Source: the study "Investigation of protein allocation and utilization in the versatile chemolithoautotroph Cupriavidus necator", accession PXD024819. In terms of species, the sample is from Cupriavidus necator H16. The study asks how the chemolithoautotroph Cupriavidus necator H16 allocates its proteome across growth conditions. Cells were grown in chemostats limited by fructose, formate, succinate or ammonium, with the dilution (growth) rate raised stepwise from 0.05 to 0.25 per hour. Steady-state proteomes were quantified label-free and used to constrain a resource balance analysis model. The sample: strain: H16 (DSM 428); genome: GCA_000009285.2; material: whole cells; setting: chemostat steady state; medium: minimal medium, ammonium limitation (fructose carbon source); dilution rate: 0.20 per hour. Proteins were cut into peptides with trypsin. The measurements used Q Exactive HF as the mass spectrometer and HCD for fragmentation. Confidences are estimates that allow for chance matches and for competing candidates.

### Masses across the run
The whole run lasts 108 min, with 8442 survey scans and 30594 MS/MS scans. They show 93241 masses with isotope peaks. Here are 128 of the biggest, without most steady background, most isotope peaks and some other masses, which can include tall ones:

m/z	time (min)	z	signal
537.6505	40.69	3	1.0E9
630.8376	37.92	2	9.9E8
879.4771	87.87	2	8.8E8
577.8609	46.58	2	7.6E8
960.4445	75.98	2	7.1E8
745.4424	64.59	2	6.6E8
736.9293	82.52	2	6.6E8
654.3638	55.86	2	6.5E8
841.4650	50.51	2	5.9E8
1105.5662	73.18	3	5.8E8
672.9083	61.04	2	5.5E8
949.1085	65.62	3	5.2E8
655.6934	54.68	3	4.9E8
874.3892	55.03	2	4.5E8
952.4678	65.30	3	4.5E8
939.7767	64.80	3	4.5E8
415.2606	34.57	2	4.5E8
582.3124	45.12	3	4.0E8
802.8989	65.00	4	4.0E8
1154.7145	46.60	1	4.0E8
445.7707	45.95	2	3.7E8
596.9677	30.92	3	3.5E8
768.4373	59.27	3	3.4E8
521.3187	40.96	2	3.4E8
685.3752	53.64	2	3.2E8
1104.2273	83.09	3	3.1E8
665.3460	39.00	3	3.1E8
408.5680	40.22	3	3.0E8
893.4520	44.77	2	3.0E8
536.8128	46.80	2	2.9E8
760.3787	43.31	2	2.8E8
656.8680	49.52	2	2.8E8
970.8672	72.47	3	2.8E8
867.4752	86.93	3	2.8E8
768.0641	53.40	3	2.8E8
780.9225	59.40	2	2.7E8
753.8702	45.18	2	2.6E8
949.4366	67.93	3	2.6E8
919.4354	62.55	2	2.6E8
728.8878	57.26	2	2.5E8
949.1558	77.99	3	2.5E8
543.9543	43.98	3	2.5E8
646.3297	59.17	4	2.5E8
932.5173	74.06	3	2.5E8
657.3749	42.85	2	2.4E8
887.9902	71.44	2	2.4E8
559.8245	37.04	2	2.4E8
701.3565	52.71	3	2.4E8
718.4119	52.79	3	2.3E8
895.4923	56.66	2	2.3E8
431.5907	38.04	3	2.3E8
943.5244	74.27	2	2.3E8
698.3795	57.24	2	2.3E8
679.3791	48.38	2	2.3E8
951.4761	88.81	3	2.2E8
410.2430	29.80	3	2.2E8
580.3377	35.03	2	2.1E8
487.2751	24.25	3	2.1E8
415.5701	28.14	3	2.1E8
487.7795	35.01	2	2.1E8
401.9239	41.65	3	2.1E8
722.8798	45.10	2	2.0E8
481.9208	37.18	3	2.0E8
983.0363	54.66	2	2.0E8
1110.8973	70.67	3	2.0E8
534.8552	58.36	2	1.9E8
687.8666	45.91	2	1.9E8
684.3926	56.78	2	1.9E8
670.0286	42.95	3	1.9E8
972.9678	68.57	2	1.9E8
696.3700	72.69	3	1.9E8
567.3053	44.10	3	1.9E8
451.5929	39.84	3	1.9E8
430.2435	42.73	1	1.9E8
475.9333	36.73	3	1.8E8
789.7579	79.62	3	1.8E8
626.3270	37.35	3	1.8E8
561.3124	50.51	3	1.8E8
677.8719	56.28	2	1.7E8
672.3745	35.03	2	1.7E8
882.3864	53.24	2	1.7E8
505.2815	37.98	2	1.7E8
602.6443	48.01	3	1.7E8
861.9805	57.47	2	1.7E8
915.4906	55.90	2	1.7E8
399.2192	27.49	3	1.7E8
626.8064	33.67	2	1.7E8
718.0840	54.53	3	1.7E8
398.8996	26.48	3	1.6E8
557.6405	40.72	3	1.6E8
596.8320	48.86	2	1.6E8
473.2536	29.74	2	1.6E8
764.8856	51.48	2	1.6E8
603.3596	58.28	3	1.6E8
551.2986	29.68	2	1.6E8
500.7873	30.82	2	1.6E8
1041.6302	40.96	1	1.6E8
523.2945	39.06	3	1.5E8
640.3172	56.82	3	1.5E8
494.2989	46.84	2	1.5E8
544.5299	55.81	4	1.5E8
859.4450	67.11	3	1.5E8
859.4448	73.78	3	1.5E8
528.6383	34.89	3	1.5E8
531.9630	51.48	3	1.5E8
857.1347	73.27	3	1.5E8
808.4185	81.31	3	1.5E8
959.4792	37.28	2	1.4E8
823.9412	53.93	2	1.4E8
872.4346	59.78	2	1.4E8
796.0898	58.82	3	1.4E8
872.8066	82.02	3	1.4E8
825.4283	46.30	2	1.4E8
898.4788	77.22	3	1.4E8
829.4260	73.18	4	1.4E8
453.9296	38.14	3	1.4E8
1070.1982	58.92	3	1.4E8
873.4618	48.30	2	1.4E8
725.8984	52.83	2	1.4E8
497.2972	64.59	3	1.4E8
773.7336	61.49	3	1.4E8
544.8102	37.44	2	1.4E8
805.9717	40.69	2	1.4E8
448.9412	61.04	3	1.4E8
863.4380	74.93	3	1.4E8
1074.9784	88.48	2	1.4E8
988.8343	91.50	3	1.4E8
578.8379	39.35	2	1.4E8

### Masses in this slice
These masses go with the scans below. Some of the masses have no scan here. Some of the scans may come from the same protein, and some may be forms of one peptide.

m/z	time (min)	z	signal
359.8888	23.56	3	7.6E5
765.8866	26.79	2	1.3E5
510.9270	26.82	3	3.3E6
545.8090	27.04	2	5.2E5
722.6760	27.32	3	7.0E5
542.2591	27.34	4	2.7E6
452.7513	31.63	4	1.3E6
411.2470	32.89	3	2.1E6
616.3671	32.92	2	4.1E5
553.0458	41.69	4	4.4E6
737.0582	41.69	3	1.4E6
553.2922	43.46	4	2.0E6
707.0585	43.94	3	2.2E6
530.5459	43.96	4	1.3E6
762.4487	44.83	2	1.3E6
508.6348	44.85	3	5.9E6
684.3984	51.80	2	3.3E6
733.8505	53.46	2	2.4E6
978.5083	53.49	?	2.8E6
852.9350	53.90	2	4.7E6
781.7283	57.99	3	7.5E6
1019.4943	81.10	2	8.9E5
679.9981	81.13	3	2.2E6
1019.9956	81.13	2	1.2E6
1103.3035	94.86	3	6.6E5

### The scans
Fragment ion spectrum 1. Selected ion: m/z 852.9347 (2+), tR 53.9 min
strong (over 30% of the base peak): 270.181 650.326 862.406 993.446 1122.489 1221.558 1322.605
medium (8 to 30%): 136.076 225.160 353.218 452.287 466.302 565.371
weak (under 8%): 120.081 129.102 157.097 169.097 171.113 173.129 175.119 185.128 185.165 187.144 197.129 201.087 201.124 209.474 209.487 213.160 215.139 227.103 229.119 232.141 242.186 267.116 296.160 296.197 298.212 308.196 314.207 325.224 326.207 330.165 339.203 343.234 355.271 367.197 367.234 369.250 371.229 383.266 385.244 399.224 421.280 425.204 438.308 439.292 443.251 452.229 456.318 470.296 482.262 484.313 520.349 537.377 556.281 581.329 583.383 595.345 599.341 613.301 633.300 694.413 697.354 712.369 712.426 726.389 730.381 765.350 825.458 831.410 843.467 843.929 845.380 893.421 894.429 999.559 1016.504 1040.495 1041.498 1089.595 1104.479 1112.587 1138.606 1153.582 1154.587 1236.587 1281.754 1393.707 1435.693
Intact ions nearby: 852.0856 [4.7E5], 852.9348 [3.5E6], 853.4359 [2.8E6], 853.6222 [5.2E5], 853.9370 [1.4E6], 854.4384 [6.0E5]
Best hit: LGVLTVEMPDPTGYGR
Confidence in the match: 0.99
Peak assignments: int GV-CO (129.102) | Imm-Y (136.076) | int GV (157.097) | b2 (171.113) | int TV-CO (173.129) | y1 (175.119) | int VL-CO (185.165) | int LT-CO (187.144) | int LT-H2O (197.129) | int TV (201.124) | int VL (213.160) | int LT (215.139) | int VE (229.119) | y2 (232.141) | a3 (242.186) | b3 (270.181) | int VLT-H2O (296.197) | int VLT (314.207) | int TVE (330.165) | a4 (355.271) | int GVLT (371.229) | b4 (383.266) | int LTVE (443.251) | y4 (452.229) | a5 (456.318) | b5-H2O (466.302) | b5 (484.313) | b6-H2O (565.371) | b6 (583.383) | y6-NH3 (633.300) | y6 (650.326) | b7-H2O (694.413) | b7 (712.426) | y7 (765.350) | b8-H2O (825.458) | b8 (843.467) | precursor-H2O²⁺ (843.929) | y8-NH3 (845.380) | y8 (862.406) | y9 (993.446) | y10-H2O (1104.479) | y10 (1122.489) | y11 (1221.558) | y12 (1322.605) | y13 (1435.693)

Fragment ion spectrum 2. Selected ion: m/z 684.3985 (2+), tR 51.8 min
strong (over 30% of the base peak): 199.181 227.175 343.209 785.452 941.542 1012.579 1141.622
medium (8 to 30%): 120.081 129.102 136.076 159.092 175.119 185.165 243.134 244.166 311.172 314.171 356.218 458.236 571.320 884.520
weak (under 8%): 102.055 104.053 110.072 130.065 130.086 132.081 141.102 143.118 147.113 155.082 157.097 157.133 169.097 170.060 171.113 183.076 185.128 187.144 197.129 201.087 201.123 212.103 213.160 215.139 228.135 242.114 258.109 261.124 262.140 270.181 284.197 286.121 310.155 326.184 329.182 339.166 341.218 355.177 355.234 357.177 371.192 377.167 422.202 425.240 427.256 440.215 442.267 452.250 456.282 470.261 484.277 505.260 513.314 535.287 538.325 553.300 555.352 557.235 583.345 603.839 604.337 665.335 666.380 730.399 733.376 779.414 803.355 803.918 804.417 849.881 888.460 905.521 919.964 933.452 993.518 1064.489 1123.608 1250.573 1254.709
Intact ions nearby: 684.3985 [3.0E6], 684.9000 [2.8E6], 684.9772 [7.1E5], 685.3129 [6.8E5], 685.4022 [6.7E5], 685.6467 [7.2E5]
Best hit: LLEAGVTLLDPAR
Confidence in the match: 0.99
Peak assignments: Imm-E (102.055) | int GV-CO (129.102) | int PA-CO (141.102) | int GV (157.097) | int PA (169.097) | y1 (175.119) | int EA-H2O (183.076) | int TL-CO (187.144) | int TL-H2O (197.129) | a2 (199.181) | int EA (201.087) | int VT (201.123) | int TL (215.139) | b2 (227.175) | int AGV (228.135) | int LE (243.134) | int EAG (258.109) | int LEA (314.171) | y3-NH3 (326.184) | int AGVT (329.182) | y3 (343.209) | b3 (356.218) | int EAGV (357.177) | int LEAG (371.192) | b4 (427.256) | a5 (456.282) | y4 (458.236) | b5 (484.277) | a6 (555.352) | y5 (571.320) | b6 (583.345) | b7-H2O (666.380) | y7 (785.452) | y8 (884.520) | y9 (941.542) | y10 (1012.579) | y11-H2O (1123.608) | y11 (1141.622) | y12 (1254.709)

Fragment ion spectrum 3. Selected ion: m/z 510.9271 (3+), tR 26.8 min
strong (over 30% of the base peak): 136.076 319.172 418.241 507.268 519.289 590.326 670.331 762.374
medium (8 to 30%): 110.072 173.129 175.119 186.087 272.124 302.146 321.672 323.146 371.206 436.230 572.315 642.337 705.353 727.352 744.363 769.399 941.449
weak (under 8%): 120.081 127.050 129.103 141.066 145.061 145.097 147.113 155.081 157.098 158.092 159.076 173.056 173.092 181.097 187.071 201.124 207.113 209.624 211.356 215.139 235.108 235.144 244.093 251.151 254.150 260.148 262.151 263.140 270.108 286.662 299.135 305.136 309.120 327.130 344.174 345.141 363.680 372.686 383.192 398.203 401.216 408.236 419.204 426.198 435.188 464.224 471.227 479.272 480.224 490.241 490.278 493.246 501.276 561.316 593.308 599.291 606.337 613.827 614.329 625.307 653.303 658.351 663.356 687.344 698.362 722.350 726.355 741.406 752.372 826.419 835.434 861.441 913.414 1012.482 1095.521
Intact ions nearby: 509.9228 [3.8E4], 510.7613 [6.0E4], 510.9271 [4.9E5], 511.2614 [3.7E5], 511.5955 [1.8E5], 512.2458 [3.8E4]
Best hit: ANHLAYVGDATVGSR
Confidence in the match: 0.99
Peak assignments: Imm-H (110.072) | int GS-H2O (127.050) | int VG-CO (129.103) | Imm-Y (136.076) | int GS (145.061) | int AT-CO (145.097) | int AT-H2O (155.081) | int VG (157.098) | a2 (158.092) | int DA-CO (159.076) | int GD (173.056) | int AT (173.092) | int TV-CO (173.129) | y1 (175.119) | b2 (186.087) | int DA (187.071) | int TV (201.124) | int AY-CO (207.113) | y4²⁺ (209.624) | int AY (235.108) | int YV-CO (235.144) | int GDA (244.093) | int HL (251.151) | y5²⁺ (260.148) | y2 (262.151) | int YV (263.140) | int VGD (272.124) | y6-H2O²⁺ (286.662) | y3-NH3 (302.146) | b3-H2O (305.136) | y3 (319.172) | b3 (323.146) | y7-H2O²⁺ (344.174) | int GDAT (345.141) | y8-H2O²⁺ (372.686) | y4-NH3 (401.216) | a4 (408.236) | y4 (418.241) | b4-NH3 (419.204) | int YVGD (435.188) | b4 (436.230) | b9²⁺ (471.227) | a5 (479.272) | b5-NH3 (490.241) | y5-H2O (501.276) | b5 (507.268) | y5 (519.289) | y6-H2O (572.315) | y6 (590.326) | a6 (642.337) | b6-NH3 (653.303) | b6 (670.331) | y7-H2O (687.344) | y7 (705.353) | a7 (741.406) | y8-H2O (744.363) | b7-NH3 (752.372) | y8 (762.374) | b7 (769.399) | b8 (826.419) | y9 (861.441) | b9 (941.449) | b10 (1012.482)
Looks chimeric with: ANLELM(+15.99)ASR, charge 2, m/z 510.76; its peaks: y4 (480.224) | y5 (593.308) | y6 (722.350) | y7 (835.434)

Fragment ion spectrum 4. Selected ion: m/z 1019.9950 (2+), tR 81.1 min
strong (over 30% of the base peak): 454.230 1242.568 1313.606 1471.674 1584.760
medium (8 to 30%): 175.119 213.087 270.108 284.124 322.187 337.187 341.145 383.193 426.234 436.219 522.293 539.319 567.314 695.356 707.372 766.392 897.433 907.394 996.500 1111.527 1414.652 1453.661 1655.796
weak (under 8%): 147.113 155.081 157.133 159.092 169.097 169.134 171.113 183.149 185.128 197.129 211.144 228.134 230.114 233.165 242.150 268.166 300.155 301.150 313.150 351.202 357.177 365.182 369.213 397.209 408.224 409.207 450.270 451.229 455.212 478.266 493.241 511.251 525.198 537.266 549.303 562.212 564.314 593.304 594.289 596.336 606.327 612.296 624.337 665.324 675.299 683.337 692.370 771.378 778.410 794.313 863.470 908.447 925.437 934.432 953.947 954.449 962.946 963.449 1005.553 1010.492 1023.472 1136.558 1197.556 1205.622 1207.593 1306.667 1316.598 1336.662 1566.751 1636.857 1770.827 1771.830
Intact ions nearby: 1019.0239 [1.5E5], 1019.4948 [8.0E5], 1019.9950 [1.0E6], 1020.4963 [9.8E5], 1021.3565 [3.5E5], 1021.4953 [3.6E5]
Best hit: IGPDALGTAMDVMAMLEFR isolated at M+1
Confidence in the match: 0.99
Peak assignments: int GP (155.081) | int AL-CO (157.133) | b2 (171.113) | y1 (175.119) | int AL (185.128) | int PD (213.087) | int GTA (230.114) | int ALG (242.150) | b3 (268.166) | int GPD (270.108) | int PDA (284.124) | int DAL (300.155) | y2 (322.187) | int GPDA (341.145) | int DALG (357.177) | b4-H2O (365.182) | b4 (383.193) | int PDAL (397.209) | a5 (426.234) | b5-H2O (436.219) | y3 (451.229) | b5 (454.230) | a6 (539.319) | b6-H2O (549.303) | y4 (564.314) | b6 (567.314) | b7-H2O (606.327) | b7 (624.337) | y5 (695.356) | b8-H2O (707.372) | y6 (766.392) | b9-H2O (778.410) | y7 (897.433) | y17-H2O²⁺ (925.437) | y18-H2O²⁺ (953.947) | y18-H2O²⁺ M+1 (954.449) | y18²⁺ (962.946) | y18²⁺ M+1 (963.449) | y8 (996.500) | precursor-H2O²⁺ (1010.492) | y9 (1111.527) | y10 (1242.568) | y11 (1313.606) | y12 (1414.652) | y13-H2O (1453.661) | y13 (1471.674) | y14-H2O (1566.751) | y14 (1584.760) | y15 (1655.796) | y16 (1770.827) | y16 M+1 (1771.830)

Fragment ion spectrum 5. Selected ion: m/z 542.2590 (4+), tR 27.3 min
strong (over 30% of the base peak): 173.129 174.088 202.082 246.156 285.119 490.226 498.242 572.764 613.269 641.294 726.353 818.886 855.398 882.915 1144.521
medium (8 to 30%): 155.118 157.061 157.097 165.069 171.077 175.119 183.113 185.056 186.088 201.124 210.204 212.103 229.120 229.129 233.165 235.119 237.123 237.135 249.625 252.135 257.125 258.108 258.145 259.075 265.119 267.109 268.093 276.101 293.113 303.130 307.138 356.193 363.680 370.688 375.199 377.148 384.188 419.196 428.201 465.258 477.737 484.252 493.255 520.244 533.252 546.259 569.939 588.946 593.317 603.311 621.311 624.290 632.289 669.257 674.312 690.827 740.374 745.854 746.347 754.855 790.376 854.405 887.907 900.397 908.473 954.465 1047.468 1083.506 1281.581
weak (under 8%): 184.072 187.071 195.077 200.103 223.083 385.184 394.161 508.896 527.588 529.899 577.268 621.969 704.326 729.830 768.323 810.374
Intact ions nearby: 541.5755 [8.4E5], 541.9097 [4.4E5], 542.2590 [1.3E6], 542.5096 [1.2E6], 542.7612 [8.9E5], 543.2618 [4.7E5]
Best hit: NSTVGAGAQVHPFC(+57.02)HIDEAR
Confidence in the match: 0.99
Peak assignments: int VG (157.097) | int TV-CO (173.129) | a2 (174.088) | y1 (175.119) | int TV-H2O (183.113) | b2-H2O (184.072) | b2-NH3 (185.056) | int GAG (186.088) | int AQ (200.103) | int TV (201.124) | b2 (202.082) | int ID (229.120) | y2-NH3 (229.129) | int HP (235.119) | int VH (237.135) | y2 (246.156) | int GAQ (257.125) | int TVG (258.145) | b3-H2O (285.119) | b3 (303.130) | int GAQV (356.193) | y6²⁺ (370.688) | y3 (375.199) | b4-H2O (384.188) | y4 (490.226) | y14³⁺ (546.259) | y15³⁺ (569.939) | y9²⁺ (572.764) | y16³⁺ (588.946) | y5 (603.311) | y17³⁺ (621.969) | y10-H2O²⁺ (632.289) | y10²⁺ (641.294) | y11²⁺ (690.827) | y6 (740.374) | y12-H2O²⁺ (745.854) | y12-NH3²⁺ (746.347) | y12²⁺ (754.855) | y13²⁺ (790.376) | y14-NH3²⁺ (810.374) | y14²⁺ (818.886) | y15²⁺ (854.405) | y16²⁺ (882.915) | b17-NH3²⁺ (887.907) | y7 (900.397) | y8 (1047.468) | y9 (1144.521) | y10 (1281.581)
Looks chimeric with: M(+15.99)QTYEVELDGHER, charge 3, m/z 541.58; its peaks: b2 (276.101) | b3 (377.148) | y4 (498.242) | y5 (613.269) | b5 (669.257) | y6 (726.353) | b6 (768.323) | y7 (855.398) | y8 (954.465) | y9 (1083.506)

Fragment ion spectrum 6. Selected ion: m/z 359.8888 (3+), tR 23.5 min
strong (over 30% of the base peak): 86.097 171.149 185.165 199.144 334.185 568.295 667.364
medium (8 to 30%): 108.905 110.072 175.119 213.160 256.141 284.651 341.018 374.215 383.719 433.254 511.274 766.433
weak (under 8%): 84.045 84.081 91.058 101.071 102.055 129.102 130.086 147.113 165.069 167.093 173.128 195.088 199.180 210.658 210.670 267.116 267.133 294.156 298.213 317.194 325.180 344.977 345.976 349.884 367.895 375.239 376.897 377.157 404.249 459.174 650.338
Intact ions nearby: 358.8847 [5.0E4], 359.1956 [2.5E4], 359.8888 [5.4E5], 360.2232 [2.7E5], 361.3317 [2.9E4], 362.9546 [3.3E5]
Best hit: LVVVVGHGAAR
Confidence in the match: 0.99
Peak assignments: Imm-L/I (86.097) | Imm-H (110.072) | int GH-CO (167.093) | int VV-CO (171.149) | y1 (175.119) | a2 (185.165) | int GH (195.088) | int VV (199.144) | b2 (213.160) | y5²⁺ (256.141) | y6²⁺ (284.651) | int VGH (294.156) | int VVV (298.213) | y3 (317.194) | y7²⁺ (334.185) | y4 (374.215) | y8²⁺ (383.719) | y9²⁺ (433.254) | y5 (511.274) | y6 (568.295) | y7-NH3 (650.338) | y7 (667.364) | y8 (766.433)

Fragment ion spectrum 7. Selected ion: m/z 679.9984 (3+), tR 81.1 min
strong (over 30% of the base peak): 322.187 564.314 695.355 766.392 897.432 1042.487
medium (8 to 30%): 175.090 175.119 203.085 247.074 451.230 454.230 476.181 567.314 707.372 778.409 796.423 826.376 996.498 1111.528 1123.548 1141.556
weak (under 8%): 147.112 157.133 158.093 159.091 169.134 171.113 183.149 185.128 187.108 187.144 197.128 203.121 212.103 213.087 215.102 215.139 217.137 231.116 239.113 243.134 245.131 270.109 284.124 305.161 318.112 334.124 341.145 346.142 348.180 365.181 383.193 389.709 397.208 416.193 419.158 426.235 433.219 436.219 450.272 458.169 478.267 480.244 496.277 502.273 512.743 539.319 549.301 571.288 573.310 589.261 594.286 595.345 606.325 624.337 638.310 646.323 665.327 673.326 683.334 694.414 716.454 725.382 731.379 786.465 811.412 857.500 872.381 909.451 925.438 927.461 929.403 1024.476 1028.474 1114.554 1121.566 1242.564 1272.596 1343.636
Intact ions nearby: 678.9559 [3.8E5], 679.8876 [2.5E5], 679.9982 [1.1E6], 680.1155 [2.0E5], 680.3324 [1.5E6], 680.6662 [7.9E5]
Best hit: IGPDALGTAMDVMAMLEFR
Confidence in the match: 0.99
Peak assignments: int AL-CO (157.133) | y1-NH3 (158.093) | b2 (171.113) | int AM-CO (175.090) | y1 (175.119) | int AL (185.128) | int DV-CO (187.108) | int AM (203.085) | int VM-CO (203.121) | int PD (213.087) | int DV (215.102) | int LE-CO (215.139) | int ML-CO (217.137) | int VM (231.116) | int LE (243.134) | int ML (245.131) | int MD (247.074) | int GPD (270.109) | int PDA (284.124) | y2-NH3 (305.161) | int AMD (318.112) | y2 (322.187) | int MAM (334.124) | int GPDA (341.145) | int MDV (346.142) | y5²⁺ (348.180) | b4-H2O (365.181) | b4 (383.193) | int PDAL (397.208) | int TAMD (419.158) | a5 (426.235) | y3-H2O (433.219) | b5-H2O (436.219) | y3 (451.230) | b5 (454.230) | a6 (539.319) | b6-H2O (549.301) | y4 (564.314) | b6 (567.314) | b7-H2O (606.325) | b7 (624.337) | y5 (695.355) | b8-H2O (707.372) | b8 (725.382) | y6 (766.392) | b9-H2O (778.409) | b9 (796.423) | y7 (897.432) | b10-H2O (909.451) | y17-H2O²⁺ (925.438) | b10 (927.461) | y8 (996.498) | b11-H2O (1024.476) | b11 (1042.487) | y9 (1111.528) | b12-H2O (1123.548) | b12 (1141.556) | y10 (1242.564) | b13 (1272.596) | b14 (1343.636)

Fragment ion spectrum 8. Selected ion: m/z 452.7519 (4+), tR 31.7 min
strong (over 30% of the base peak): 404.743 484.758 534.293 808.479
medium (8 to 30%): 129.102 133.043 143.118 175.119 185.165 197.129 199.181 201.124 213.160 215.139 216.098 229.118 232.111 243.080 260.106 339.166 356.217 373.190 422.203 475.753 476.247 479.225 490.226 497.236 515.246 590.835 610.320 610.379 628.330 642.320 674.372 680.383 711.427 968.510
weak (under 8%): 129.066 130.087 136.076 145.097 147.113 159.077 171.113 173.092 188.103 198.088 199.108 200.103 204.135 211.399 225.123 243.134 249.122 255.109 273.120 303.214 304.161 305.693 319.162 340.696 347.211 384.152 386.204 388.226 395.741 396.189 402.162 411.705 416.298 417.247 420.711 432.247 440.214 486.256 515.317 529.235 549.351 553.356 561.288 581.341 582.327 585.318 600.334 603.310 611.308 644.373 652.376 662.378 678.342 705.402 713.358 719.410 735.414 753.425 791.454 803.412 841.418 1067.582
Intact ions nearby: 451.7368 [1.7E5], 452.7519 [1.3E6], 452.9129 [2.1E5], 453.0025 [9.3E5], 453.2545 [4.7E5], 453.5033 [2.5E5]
Best hit: EINTGIIVC(+57.02)PTGHLRK
Confidence in the match: 0.99
Peak assignments: y1-H2O (129.102) | y1-NH3 (130.087) | Imm-C(cam) (133.043) | int GI-CO (143.118) | y1 (147.113) | int TG (159.077) | int GI (171.113) | int IV-CO (185.165) | int NT-CO (188.103) | int NT-H2O (198.088) | int PT (199.108) | int IV (213.160) | a2 (215.139) | int NT (216.098) | b2-H2O (225.123) | int VC(+57.02)-CO (232.111) | b2 (243.134) | int NTG-H2O (255.109) | int VC(+57.02) (260.106) | int NTG (273.120) | y2 (303.214) | y5²⁺ (305.693) | b3-H2O (339.166) | y6-H2O²⁺ (347.211) | y6²⁺ (356.217) | int IVC(+57.02) (373.190) | int INTG (386.204) | y7-H2O²⁺ (395.741) | y7²⁺ (404.743) | y3 (416.298) | b4-H2O (440.214) | y8-H2O²⁺ (475.753) | y8-NH3²⁺ (476.247) | y8²⁺ (484.758) | b5-H2O (497.236) | b5 (515.246) | y9²⁺ (534.293) | y4 (553.356) | y10-NH3²⁺ (582.327) | y10²⁺ (590.835) | a6 (600.334) | b6-H2O (610.320) | y5 (610.379) | b6-NH3 (611.308) | b6 (628.330) | int PTGHLR (662.378) | y6 (711.427) | y7-NH3 (791.454) | y7 (808.479) | y8 (968.510) | y9 (1067.582)
Looks chimeric with: VELEIDGK, charge 2, m/z 451.74; its peaks: y2 (204.135) | b2 (229.118) | y3 (319.162) | y4 (432.247) | y5 (561.288) | y6 (674.372) | y7 (803.412)

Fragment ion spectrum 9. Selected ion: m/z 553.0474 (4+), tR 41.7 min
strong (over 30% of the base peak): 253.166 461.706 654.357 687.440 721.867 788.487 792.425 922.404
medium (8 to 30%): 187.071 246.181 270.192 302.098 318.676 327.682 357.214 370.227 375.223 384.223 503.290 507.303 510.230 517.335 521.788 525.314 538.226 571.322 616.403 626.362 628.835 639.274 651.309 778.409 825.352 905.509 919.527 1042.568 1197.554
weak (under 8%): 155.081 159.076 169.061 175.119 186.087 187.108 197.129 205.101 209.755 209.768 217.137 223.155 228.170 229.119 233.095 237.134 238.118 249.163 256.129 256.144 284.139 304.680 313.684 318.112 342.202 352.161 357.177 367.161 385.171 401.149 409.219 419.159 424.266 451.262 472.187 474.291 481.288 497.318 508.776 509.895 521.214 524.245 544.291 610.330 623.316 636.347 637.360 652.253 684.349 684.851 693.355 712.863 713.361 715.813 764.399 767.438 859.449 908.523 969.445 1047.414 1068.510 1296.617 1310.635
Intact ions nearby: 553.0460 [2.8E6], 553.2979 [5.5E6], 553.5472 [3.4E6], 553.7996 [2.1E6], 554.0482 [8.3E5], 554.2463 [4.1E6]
Best hit: LRPGTELGEDVHIGNFVEVK
Confidence in the match: 0.99
Peak assignments: int PG (155.081) | int GT (159.076) | int GE-H2O (169.061) | b3-H2O²⁺ (175.119) | int GE (187.071) | y2-H2O (228.170) | int VE (229.119) | int VH (237.134) | int PGT-H2O (238.118) | y2 (246.181) | b2-NH3 (253.166) | int PGT (256.129) | b2 (270.192) | int GED (302.098) | b6-H2O²⁺ (318.676) | b6²⁺ (327.682) | int DVH (352.161) | y3-H2O (357.214) | y3 (375.223) | b7²⁺ (384.223) | int PGTE (385.171) | b4 (424.266) | y4 (474.291) | a5 (497.318) | b5-H2O (507.303) | y9²⁺ (521.788) | b5 (525.314) | y10²⁺ (571.322) | a6 (626.362) | y11²⁺ (628.835) | b6-H2O (636.347) | b6 (654.357) | y12-H2O²⁺ (684.349) | y12-H2O²⁺ M+1 (684.851) | y12²⁺ (693.355) | y13-H2O²⁺ (712.863) | y13-NH3²⁺ (713.361) | y13²⁺ (721.867) | b7 (767.438) | y14²⁺ (778.409) | y7 (792.425) | y8 (905.509) | y9 (1042.568)

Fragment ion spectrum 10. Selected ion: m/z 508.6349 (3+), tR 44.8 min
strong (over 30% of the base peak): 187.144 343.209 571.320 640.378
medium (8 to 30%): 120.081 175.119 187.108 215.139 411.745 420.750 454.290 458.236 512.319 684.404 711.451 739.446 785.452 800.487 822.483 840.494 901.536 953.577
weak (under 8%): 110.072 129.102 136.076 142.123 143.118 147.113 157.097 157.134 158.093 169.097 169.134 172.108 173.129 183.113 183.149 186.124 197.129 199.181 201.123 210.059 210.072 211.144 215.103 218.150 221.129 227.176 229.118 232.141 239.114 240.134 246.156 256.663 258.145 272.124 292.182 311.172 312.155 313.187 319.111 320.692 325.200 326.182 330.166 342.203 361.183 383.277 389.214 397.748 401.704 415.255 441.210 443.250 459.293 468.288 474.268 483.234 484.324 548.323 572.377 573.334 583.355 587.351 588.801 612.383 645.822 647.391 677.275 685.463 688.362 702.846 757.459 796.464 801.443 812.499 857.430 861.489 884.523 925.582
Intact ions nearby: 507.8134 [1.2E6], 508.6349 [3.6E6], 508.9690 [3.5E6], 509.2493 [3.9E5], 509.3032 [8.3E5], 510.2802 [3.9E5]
Compared with scan 2, this peptide measures about 156.10 Da heavier. The peaks in common include scan 2's y1, y3, y4, y5, y7 and y8. Shifted by that mass: that scan's b2 to 383.277 (b3 here), b3 to 512.319 (b4 here), b4 to 583.355 (b5 here), b5 to 640.378 (b6 here), b6 to 739.446 (b7 here).
Best hit: RLLEAGVTLLDPAR
Confidence in the match: 0.99
Peak assignments: int GV-CO (129.102) | int GV (157.097) | y1-NH3 (158.093) | int PA (169.097) | y3²⁺ (172.108) | int VT-CO (173.129) | y1 (175.119) | int VT-H2O (183.113) | int LL-CO (199.181) | int VT (201.123) | int LL (227.176) | int LD (229.118) | int GVT-H2O (240.134) | y2 (246.156) | b4²⁺ (256.663) | int GVT (258.145) | b5²⁺ (292.182) | b6²⁺ (320.692) | y3-H2O (325.200) | y3-NH3 (326.182) | int LLD (342.203) | y3 (343.209) | b3 (383.277) | b8-H2O²⁺ (411.745) | b8²⁺ (420.750) | y4-NH3 (441.210) | y4 (458.236) | b9-H2O²⁺ (468.288) | a4 (484.324) | b4 (512.319) | y5 (571.320) | b5 (583.355) | a6 (612.383) | b6 (640.378) | y6 (684.404) | a7 (711.451) | b7 (739.446) | y7 (785.452) | a8 (812.499) | b8-H2O (822.483) | b8 (840.494) | y8 (884.523) | a9 (925.582) | b9 (953.577)
Looks chimeric with: ITDIIAQLK, charge 2, m/z 507.81; its peaks: y1 (147.113) | b2 (215.139) | b3 (330.166) | b4 (443.250) | y4 (459.293) | y5 (572.377) | y6 (685.463) | y7 (800.487) | y8 (901.536)

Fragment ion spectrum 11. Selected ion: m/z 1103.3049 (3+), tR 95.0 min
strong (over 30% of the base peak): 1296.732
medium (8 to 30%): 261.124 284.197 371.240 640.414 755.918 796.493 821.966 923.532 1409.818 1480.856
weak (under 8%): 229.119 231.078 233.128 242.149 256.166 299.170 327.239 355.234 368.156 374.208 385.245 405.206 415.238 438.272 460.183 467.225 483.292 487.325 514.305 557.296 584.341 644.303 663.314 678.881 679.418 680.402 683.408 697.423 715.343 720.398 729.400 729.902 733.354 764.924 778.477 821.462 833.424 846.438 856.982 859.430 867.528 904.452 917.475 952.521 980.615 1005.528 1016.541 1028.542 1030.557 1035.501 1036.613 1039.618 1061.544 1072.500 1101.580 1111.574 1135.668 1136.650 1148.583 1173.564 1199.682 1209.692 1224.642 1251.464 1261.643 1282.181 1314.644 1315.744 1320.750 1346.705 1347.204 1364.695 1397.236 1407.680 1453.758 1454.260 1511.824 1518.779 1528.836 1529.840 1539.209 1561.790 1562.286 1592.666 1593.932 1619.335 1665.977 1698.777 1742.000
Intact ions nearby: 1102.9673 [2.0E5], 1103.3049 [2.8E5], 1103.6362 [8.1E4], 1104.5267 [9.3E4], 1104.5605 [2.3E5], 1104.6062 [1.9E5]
Best hit: unknown

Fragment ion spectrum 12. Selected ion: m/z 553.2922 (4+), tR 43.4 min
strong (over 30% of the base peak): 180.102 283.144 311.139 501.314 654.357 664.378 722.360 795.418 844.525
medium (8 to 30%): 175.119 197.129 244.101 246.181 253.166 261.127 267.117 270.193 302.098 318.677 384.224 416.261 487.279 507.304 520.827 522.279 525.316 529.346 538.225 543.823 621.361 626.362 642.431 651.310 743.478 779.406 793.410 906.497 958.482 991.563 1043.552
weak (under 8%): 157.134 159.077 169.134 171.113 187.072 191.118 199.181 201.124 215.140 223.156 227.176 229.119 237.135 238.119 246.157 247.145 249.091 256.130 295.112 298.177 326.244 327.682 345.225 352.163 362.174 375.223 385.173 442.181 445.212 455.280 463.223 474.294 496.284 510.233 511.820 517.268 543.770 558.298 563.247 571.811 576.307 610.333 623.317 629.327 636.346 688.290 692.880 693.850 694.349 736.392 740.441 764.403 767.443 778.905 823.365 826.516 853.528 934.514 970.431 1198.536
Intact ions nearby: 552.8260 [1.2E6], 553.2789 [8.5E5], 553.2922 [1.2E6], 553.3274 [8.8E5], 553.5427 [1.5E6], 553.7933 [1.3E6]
Against scan 9, the neutral mass is about 0.98 Da heavier. The peaks in common include that scan's b5, b6, b6²⁺, b7, b7²⁺, y2, y3 and y4. Shifted by that mass, divided by the ion's charge: scan 9's y7 to 793.410, y8 to 906.497, y9 to 1043.552, y9²⁺ to 522.279, y10²⁺ to 571.811.
Best hit: LRPGTELGEDVHIGN(+0.98)FVEVK
Confidence in the match: 0.99
Peak assignments: b3-H2O²⁺ (175.119) | int PGT-H2O (238.119) | y2 (246.181) | b2-NH3 (253.166) | int PGT (256.130) | b2 (270.193) | int GED (302.098) | b6-H2O²⁺ (318.677) | b6²⁺ (327.682) | int DVH (352.163) | int N(+0.98)FV (362.174) | y3 (375.223) | b7²⁺ (384.224) | int PGTE (385.173) | y4 (474.294) | b5-H2O (507.304) | y9²⁺ (522.279) | b5 (525.316) | y10²⁺ (571.811) | y5 (621.361) | a6 (626.362) | y11²⁺ (629.327) | b6-H2O (636.346) | b6 (654.357) | y12²⁺ (693.850) | y12²⁺ M+1 (694.349) | y13²⁺ (722.360) | y6 (736.392) | b7 (767.443) | y14²⁺ (778.905) | y14²⁺ M+1 (779.406) | y7 (793.410) | y8 (906.497) | y9 (1043.552)

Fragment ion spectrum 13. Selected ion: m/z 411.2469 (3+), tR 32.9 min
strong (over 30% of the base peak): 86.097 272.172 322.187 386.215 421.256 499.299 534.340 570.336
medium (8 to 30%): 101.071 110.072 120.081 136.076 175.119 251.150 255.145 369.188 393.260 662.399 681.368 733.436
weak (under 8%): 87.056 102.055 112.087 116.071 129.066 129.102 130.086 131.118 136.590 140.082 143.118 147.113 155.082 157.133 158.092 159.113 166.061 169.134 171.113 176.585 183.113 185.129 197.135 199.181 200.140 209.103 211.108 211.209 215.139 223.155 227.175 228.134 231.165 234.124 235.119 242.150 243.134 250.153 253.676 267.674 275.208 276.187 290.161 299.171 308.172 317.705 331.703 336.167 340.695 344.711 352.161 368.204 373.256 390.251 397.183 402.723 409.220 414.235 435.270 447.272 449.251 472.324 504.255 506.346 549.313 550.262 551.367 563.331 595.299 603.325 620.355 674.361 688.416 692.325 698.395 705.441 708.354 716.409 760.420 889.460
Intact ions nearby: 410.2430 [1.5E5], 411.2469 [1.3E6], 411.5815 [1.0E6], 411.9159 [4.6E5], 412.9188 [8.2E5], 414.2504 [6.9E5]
Best hit: LHAVLQALNPR
Confidence in the match: 0.99
Peak assignments: Imm-L/I (86.097) | Imm-N (87.056) | Imm-Q (101.071) | Imm-H (110.072) | Imm-R-NH3 (112.087) | y2²⁺ (136.590) | int AV-CO (143.118) | int AL-CO (157.133) | y1-NH3 (158.092) | int AV (171.113) | y1 (175.119) | int AL (185.129) | int LN-CO (200.140) | int HA (209.103) | a2 (223.155) | int LN (228.134) | int LQ (242.150) | y4²⁺ (250.153) | b2 (251.150) | y2-NH3 (255.145) | b5²⁺ (267.674) | y2 (272.172) | int ALN (299.171) | int HAV (308.172) | b3 (322.187) | b6²⁺ (331.703) | y3-H2O (368.204) | y3-NH3 (369.188) | y3 (386.215) | a4 (393.260) | b4 (421.256) | y4 (499.299) | a5 (506.346) | b5 (534.340) | y5 (570.336) | b6 (662.399) | y6-NH3 (681.368) | y6 (698.395) | a7 (705.441) | b7-NH3 (716.409) | b7 (733.436)

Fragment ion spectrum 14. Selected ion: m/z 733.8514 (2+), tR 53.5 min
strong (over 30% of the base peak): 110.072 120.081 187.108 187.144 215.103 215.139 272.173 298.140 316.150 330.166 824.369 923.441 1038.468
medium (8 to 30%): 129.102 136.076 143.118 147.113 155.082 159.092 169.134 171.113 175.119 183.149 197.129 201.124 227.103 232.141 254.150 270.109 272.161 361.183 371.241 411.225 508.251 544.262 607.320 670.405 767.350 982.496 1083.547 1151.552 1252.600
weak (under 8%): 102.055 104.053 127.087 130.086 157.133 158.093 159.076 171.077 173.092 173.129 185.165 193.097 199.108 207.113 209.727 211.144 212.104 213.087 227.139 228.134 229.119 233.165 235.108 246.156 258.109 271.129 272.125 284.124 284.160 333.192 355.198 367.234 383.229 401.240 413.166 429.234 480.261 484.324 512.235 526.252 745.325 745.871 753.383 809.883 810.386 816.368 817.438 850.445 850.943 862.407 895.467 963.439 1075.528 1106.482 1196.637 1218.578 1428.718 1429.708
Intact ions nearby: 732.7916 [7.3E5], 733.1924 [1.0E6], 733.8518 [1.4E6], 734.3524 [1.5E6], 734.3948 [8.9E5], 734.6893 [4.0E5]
Best hit: DVTIDVGC(+57.02)VFEGR
Confidence in the match: 0.99
Peak assignments: Imm-E (102.055) | Imm-F (120.081) | y1-NH3 (158.093) | int VT-CO (173.129) | y1 (175.119) | a2 (187.108) | int TI-CO (187.144) | int TI-H2O (197.129) | int VT (201.124) | b2 (215.103) | int TI (215.139) | int ID (229.119) | y2 (232.141) | int DVG (272.125) | b3-H2O (298.140) | b3 (316.150) | int TID (330.166) | y3 (361.183) | a4 (401.240) | b4-H2O (411.225) | b4 (429.234) | y4 (508.251) | b5-H2O (526.252) | b5 (544.262) | y5 (607.320) | y6 (767.350) | y7 (824.369) | y8 (923.441) | y9 (1038.468) | y10 (1151.552) | y11 (1252.600)

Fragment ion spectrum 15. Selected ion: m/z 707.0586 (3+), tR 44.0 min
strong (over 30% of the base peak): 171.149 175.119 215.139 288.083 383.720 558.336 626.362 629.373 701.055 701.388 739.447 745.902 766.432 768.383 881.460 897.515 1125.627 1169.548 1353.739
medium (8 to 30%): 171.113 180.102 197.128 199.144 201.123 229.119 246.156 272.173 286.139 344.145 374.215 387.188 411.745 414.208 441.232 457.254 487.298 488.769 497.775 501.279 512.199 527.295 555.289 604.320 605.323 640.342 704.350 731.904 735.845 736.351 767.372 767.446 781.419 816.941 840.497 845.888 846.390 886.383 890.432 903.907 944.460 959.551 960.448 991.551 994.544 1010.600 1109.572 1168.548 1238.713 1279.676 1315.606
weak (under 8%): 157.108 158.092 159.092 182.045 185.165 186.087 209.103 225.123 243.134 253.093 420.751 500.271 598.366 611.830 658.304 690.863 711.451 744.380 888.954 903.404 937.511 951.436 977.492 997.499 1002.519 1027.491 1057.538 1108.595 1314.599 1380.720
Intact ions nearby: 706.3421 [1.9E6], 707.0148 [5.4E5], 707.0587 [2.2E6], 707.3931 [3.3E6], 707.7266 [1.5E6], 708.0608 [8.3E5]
Best hit: RQELVLTGLDLDHAALQAR
Confidence in the match: 0.99
Peak assignments: y1-H2O (157.108) | y1-NH3 (158.092) | int GL (171.113) | y1 (175.119) | int LT-H2O (197.128) | int LD-CO (201.123) | int HA (209.103) | int LT (215.139) | int EL-H2O (225.123) | int LD (229.119) | int EL (243.134) | y2 (246.156) | int DH (253.093) | int GLD (286.139) | int DLD (344.145) | y3 (374.215) | y7²⁺ (383.720) | int TGLD (387.188) | b7-H2O²⁺ (411.745) | b3 (414.208) | b7²⁺ (420.751) | y8²⁺ (441.232) | y4 (487.298) | y9-H2O²⁺ (488.769) | y9²⁺ (497.775) | b4 (527.295) | y10²⁺ (555.289) | y5 (558.336) | a5 (598.366) | y11²⁺ (611.830) | b5 (626.362) | y6 (629.373) | y12²⁺ (640.342) | y13²⁺ (690.863) | precursor-H2O³⁺ (701.055) | precursor-NH3³⁺ (701.388) | a6 (711.451) | b6 (739.447) | b13²⁺ (745.902) | y7 (766.432) | b14²⁺ (781.419) | b15²⁺ (816.941) | b7 (840.497) | y8 (881.460) | b8 (897.515) | b17²⁺ (937.511) | y9 (994.544) | b9 (1010.600) | b10-NH3 (1108.595) | y10 (1109.572) | b10 (1125.627) | b11 (1238.713) | y12 (1279.676) | b12 (1353.739) | y13 (1380.720)

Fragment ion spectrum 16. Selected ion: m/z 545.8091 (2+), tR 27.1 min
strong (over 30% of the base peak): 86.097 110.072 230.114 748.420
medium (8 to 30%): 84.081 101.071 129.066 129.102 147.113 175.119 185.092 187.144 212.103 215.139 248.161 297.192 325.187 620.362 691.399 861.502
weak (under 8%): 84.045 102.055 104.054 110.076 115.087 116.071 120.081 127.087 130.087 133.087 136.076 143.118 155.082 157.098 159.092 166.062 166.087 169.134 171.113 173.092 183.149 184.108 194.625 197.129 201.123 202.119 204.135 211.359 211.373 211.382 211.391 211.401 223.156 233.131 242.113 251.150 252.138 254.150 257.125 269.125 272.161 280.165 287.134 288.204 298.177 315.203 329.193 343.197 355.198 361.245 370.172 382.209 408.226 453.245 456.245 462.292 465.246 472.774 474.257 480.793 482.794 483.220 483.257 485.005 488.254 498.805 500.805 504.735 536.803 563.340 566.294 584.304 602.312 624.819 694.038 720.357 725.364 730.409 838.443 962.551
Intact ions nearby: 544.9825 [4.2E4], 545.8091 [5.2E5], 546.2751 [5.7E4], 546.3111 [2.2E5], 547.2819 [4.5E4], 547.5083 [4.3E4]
Best hit: GATLGAGTTLTK
Confidence in the match: 0.99
Peak assignments: Imm-K-NH3 (84.081) | Imm-L/I (86.097) | a2 (101.071) | b2 (129.066) | y1-H2O (129.102) | y1-NH3 (130.087) | int LG-CO (143.118) | y1 (147.113) | int AT-H2O (155.082) | int LG (171.113) | int AT (173.092) | int TL-CO (187.144) | int TL-H2O (197.129) | a3 (202.119) | b3-H2O (212.103) | int TL (215.139) | b3 (230.114) | y2 (248.161) | int TLG-H2O (254.150) | int TLG (272.161) | int GAGT (287.134) | a4 (315.203) | b4-H2O (325.187) | b4 (343.197) | y3 (361.245) | b5-H2O (382.209) | b6-H2O (453.245) | y4 (462.292) | y10-H2O²⁺ (472.774) | precursor-H2O²⁺ (536.803) | y5 (563.340) | y6 (620.362) | y7 (691.399) | y8-H2O (730.409) | y8 (748.420) | y9 (861.502) | y10 (962.551)

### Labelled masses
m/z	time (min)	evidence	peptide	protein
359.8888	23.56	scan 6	LVVVVGHGAAR	glmU
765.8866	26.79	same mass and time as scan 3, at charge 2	ANHLAYVGDATVGSR	glmU
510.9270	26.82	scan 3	ANHLAYVGDATVGSR	glmU
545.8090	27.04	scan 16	GATLGAGTTLTK	glmU
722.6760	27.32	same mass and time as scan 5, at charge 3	NSTVGAGAQVHPFC(+57.02)HIDEAR	glmU
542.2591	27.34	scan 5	NSTVGAGAQVHPFC(+57.02)HIDEAR	glmU
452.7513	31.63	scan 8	EINTGIIVC(+57.02)PTGHLRK	glmU
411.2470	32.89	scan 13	LHAVLQALNPR	GTP-binding protein (Q0KF76)
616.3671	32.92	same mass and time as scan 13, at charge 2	LHAVLQALNPR	GTP-binding protein (Q0KF76)
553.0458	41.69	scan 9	LRPGTELGEDVHIGNFVEVK	glmU
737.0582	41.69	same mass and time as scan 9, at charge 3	LRPGTELGEDVHIGNFVEVK	glmU
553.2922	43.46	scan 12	LRPGTELGEDVHIGN(+0.98)FVEVK	glmU
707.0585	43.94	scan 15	RQELVLTGLDLDHAALQAR	GTP-binding protein (Q0KF76)
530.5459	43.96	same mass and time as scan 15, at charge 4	RQELVLTGLDLDHAALQAR	GTP-binding protein (Q0KF76)
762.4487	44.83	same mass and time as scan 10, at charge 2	RLLEAGVTLLDPAR	glmU
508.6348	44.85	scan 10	RLLEAGVTLLDPAR	glmU
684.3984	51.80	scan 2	LLEAGVTLLDPAR	glmU
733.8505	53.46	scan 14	DVTIDVGC(+57.02)VFEGR	glmU
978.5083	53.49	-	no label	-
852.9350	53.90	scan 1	LGVLTVEMPDPTGYGR	glmU
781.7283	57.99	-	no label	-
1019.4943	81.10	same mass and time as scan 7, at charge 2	IGPDALGTAMDVMAMLEFR	FadR family transcriptional regulator (Q0K4Z2)
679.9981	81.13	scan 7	IGPDALGTAMDVMAMLEFR	FadR family transcriptional regulator (Q0K4Z2)
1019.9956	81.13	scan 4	IGPDALGTAMDVMAMLEFR isolated at M+1	FadR family transcriptional regulator (Q0K4Z2)
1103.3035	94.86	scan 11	no label	-

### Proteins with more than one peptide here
- Scans 1, 2, 3, 5, 6, 8, 9, 10, 12, 14 and 16: 10 peptides of Bifunctional protein GlmU (glmU, Q0KF07). These scans cover residues 46-56, 121-136, 163-178, 242-255, 267-279, 296-315, 328-347, 357-371 and 414-425 of its 454 residues.
- Scans 13 and 15: 2 peptides of GTP-binding protein (H16_A0193, Q0KF76). These scans cover residues 181-191 and 341-359 of its 422 residues.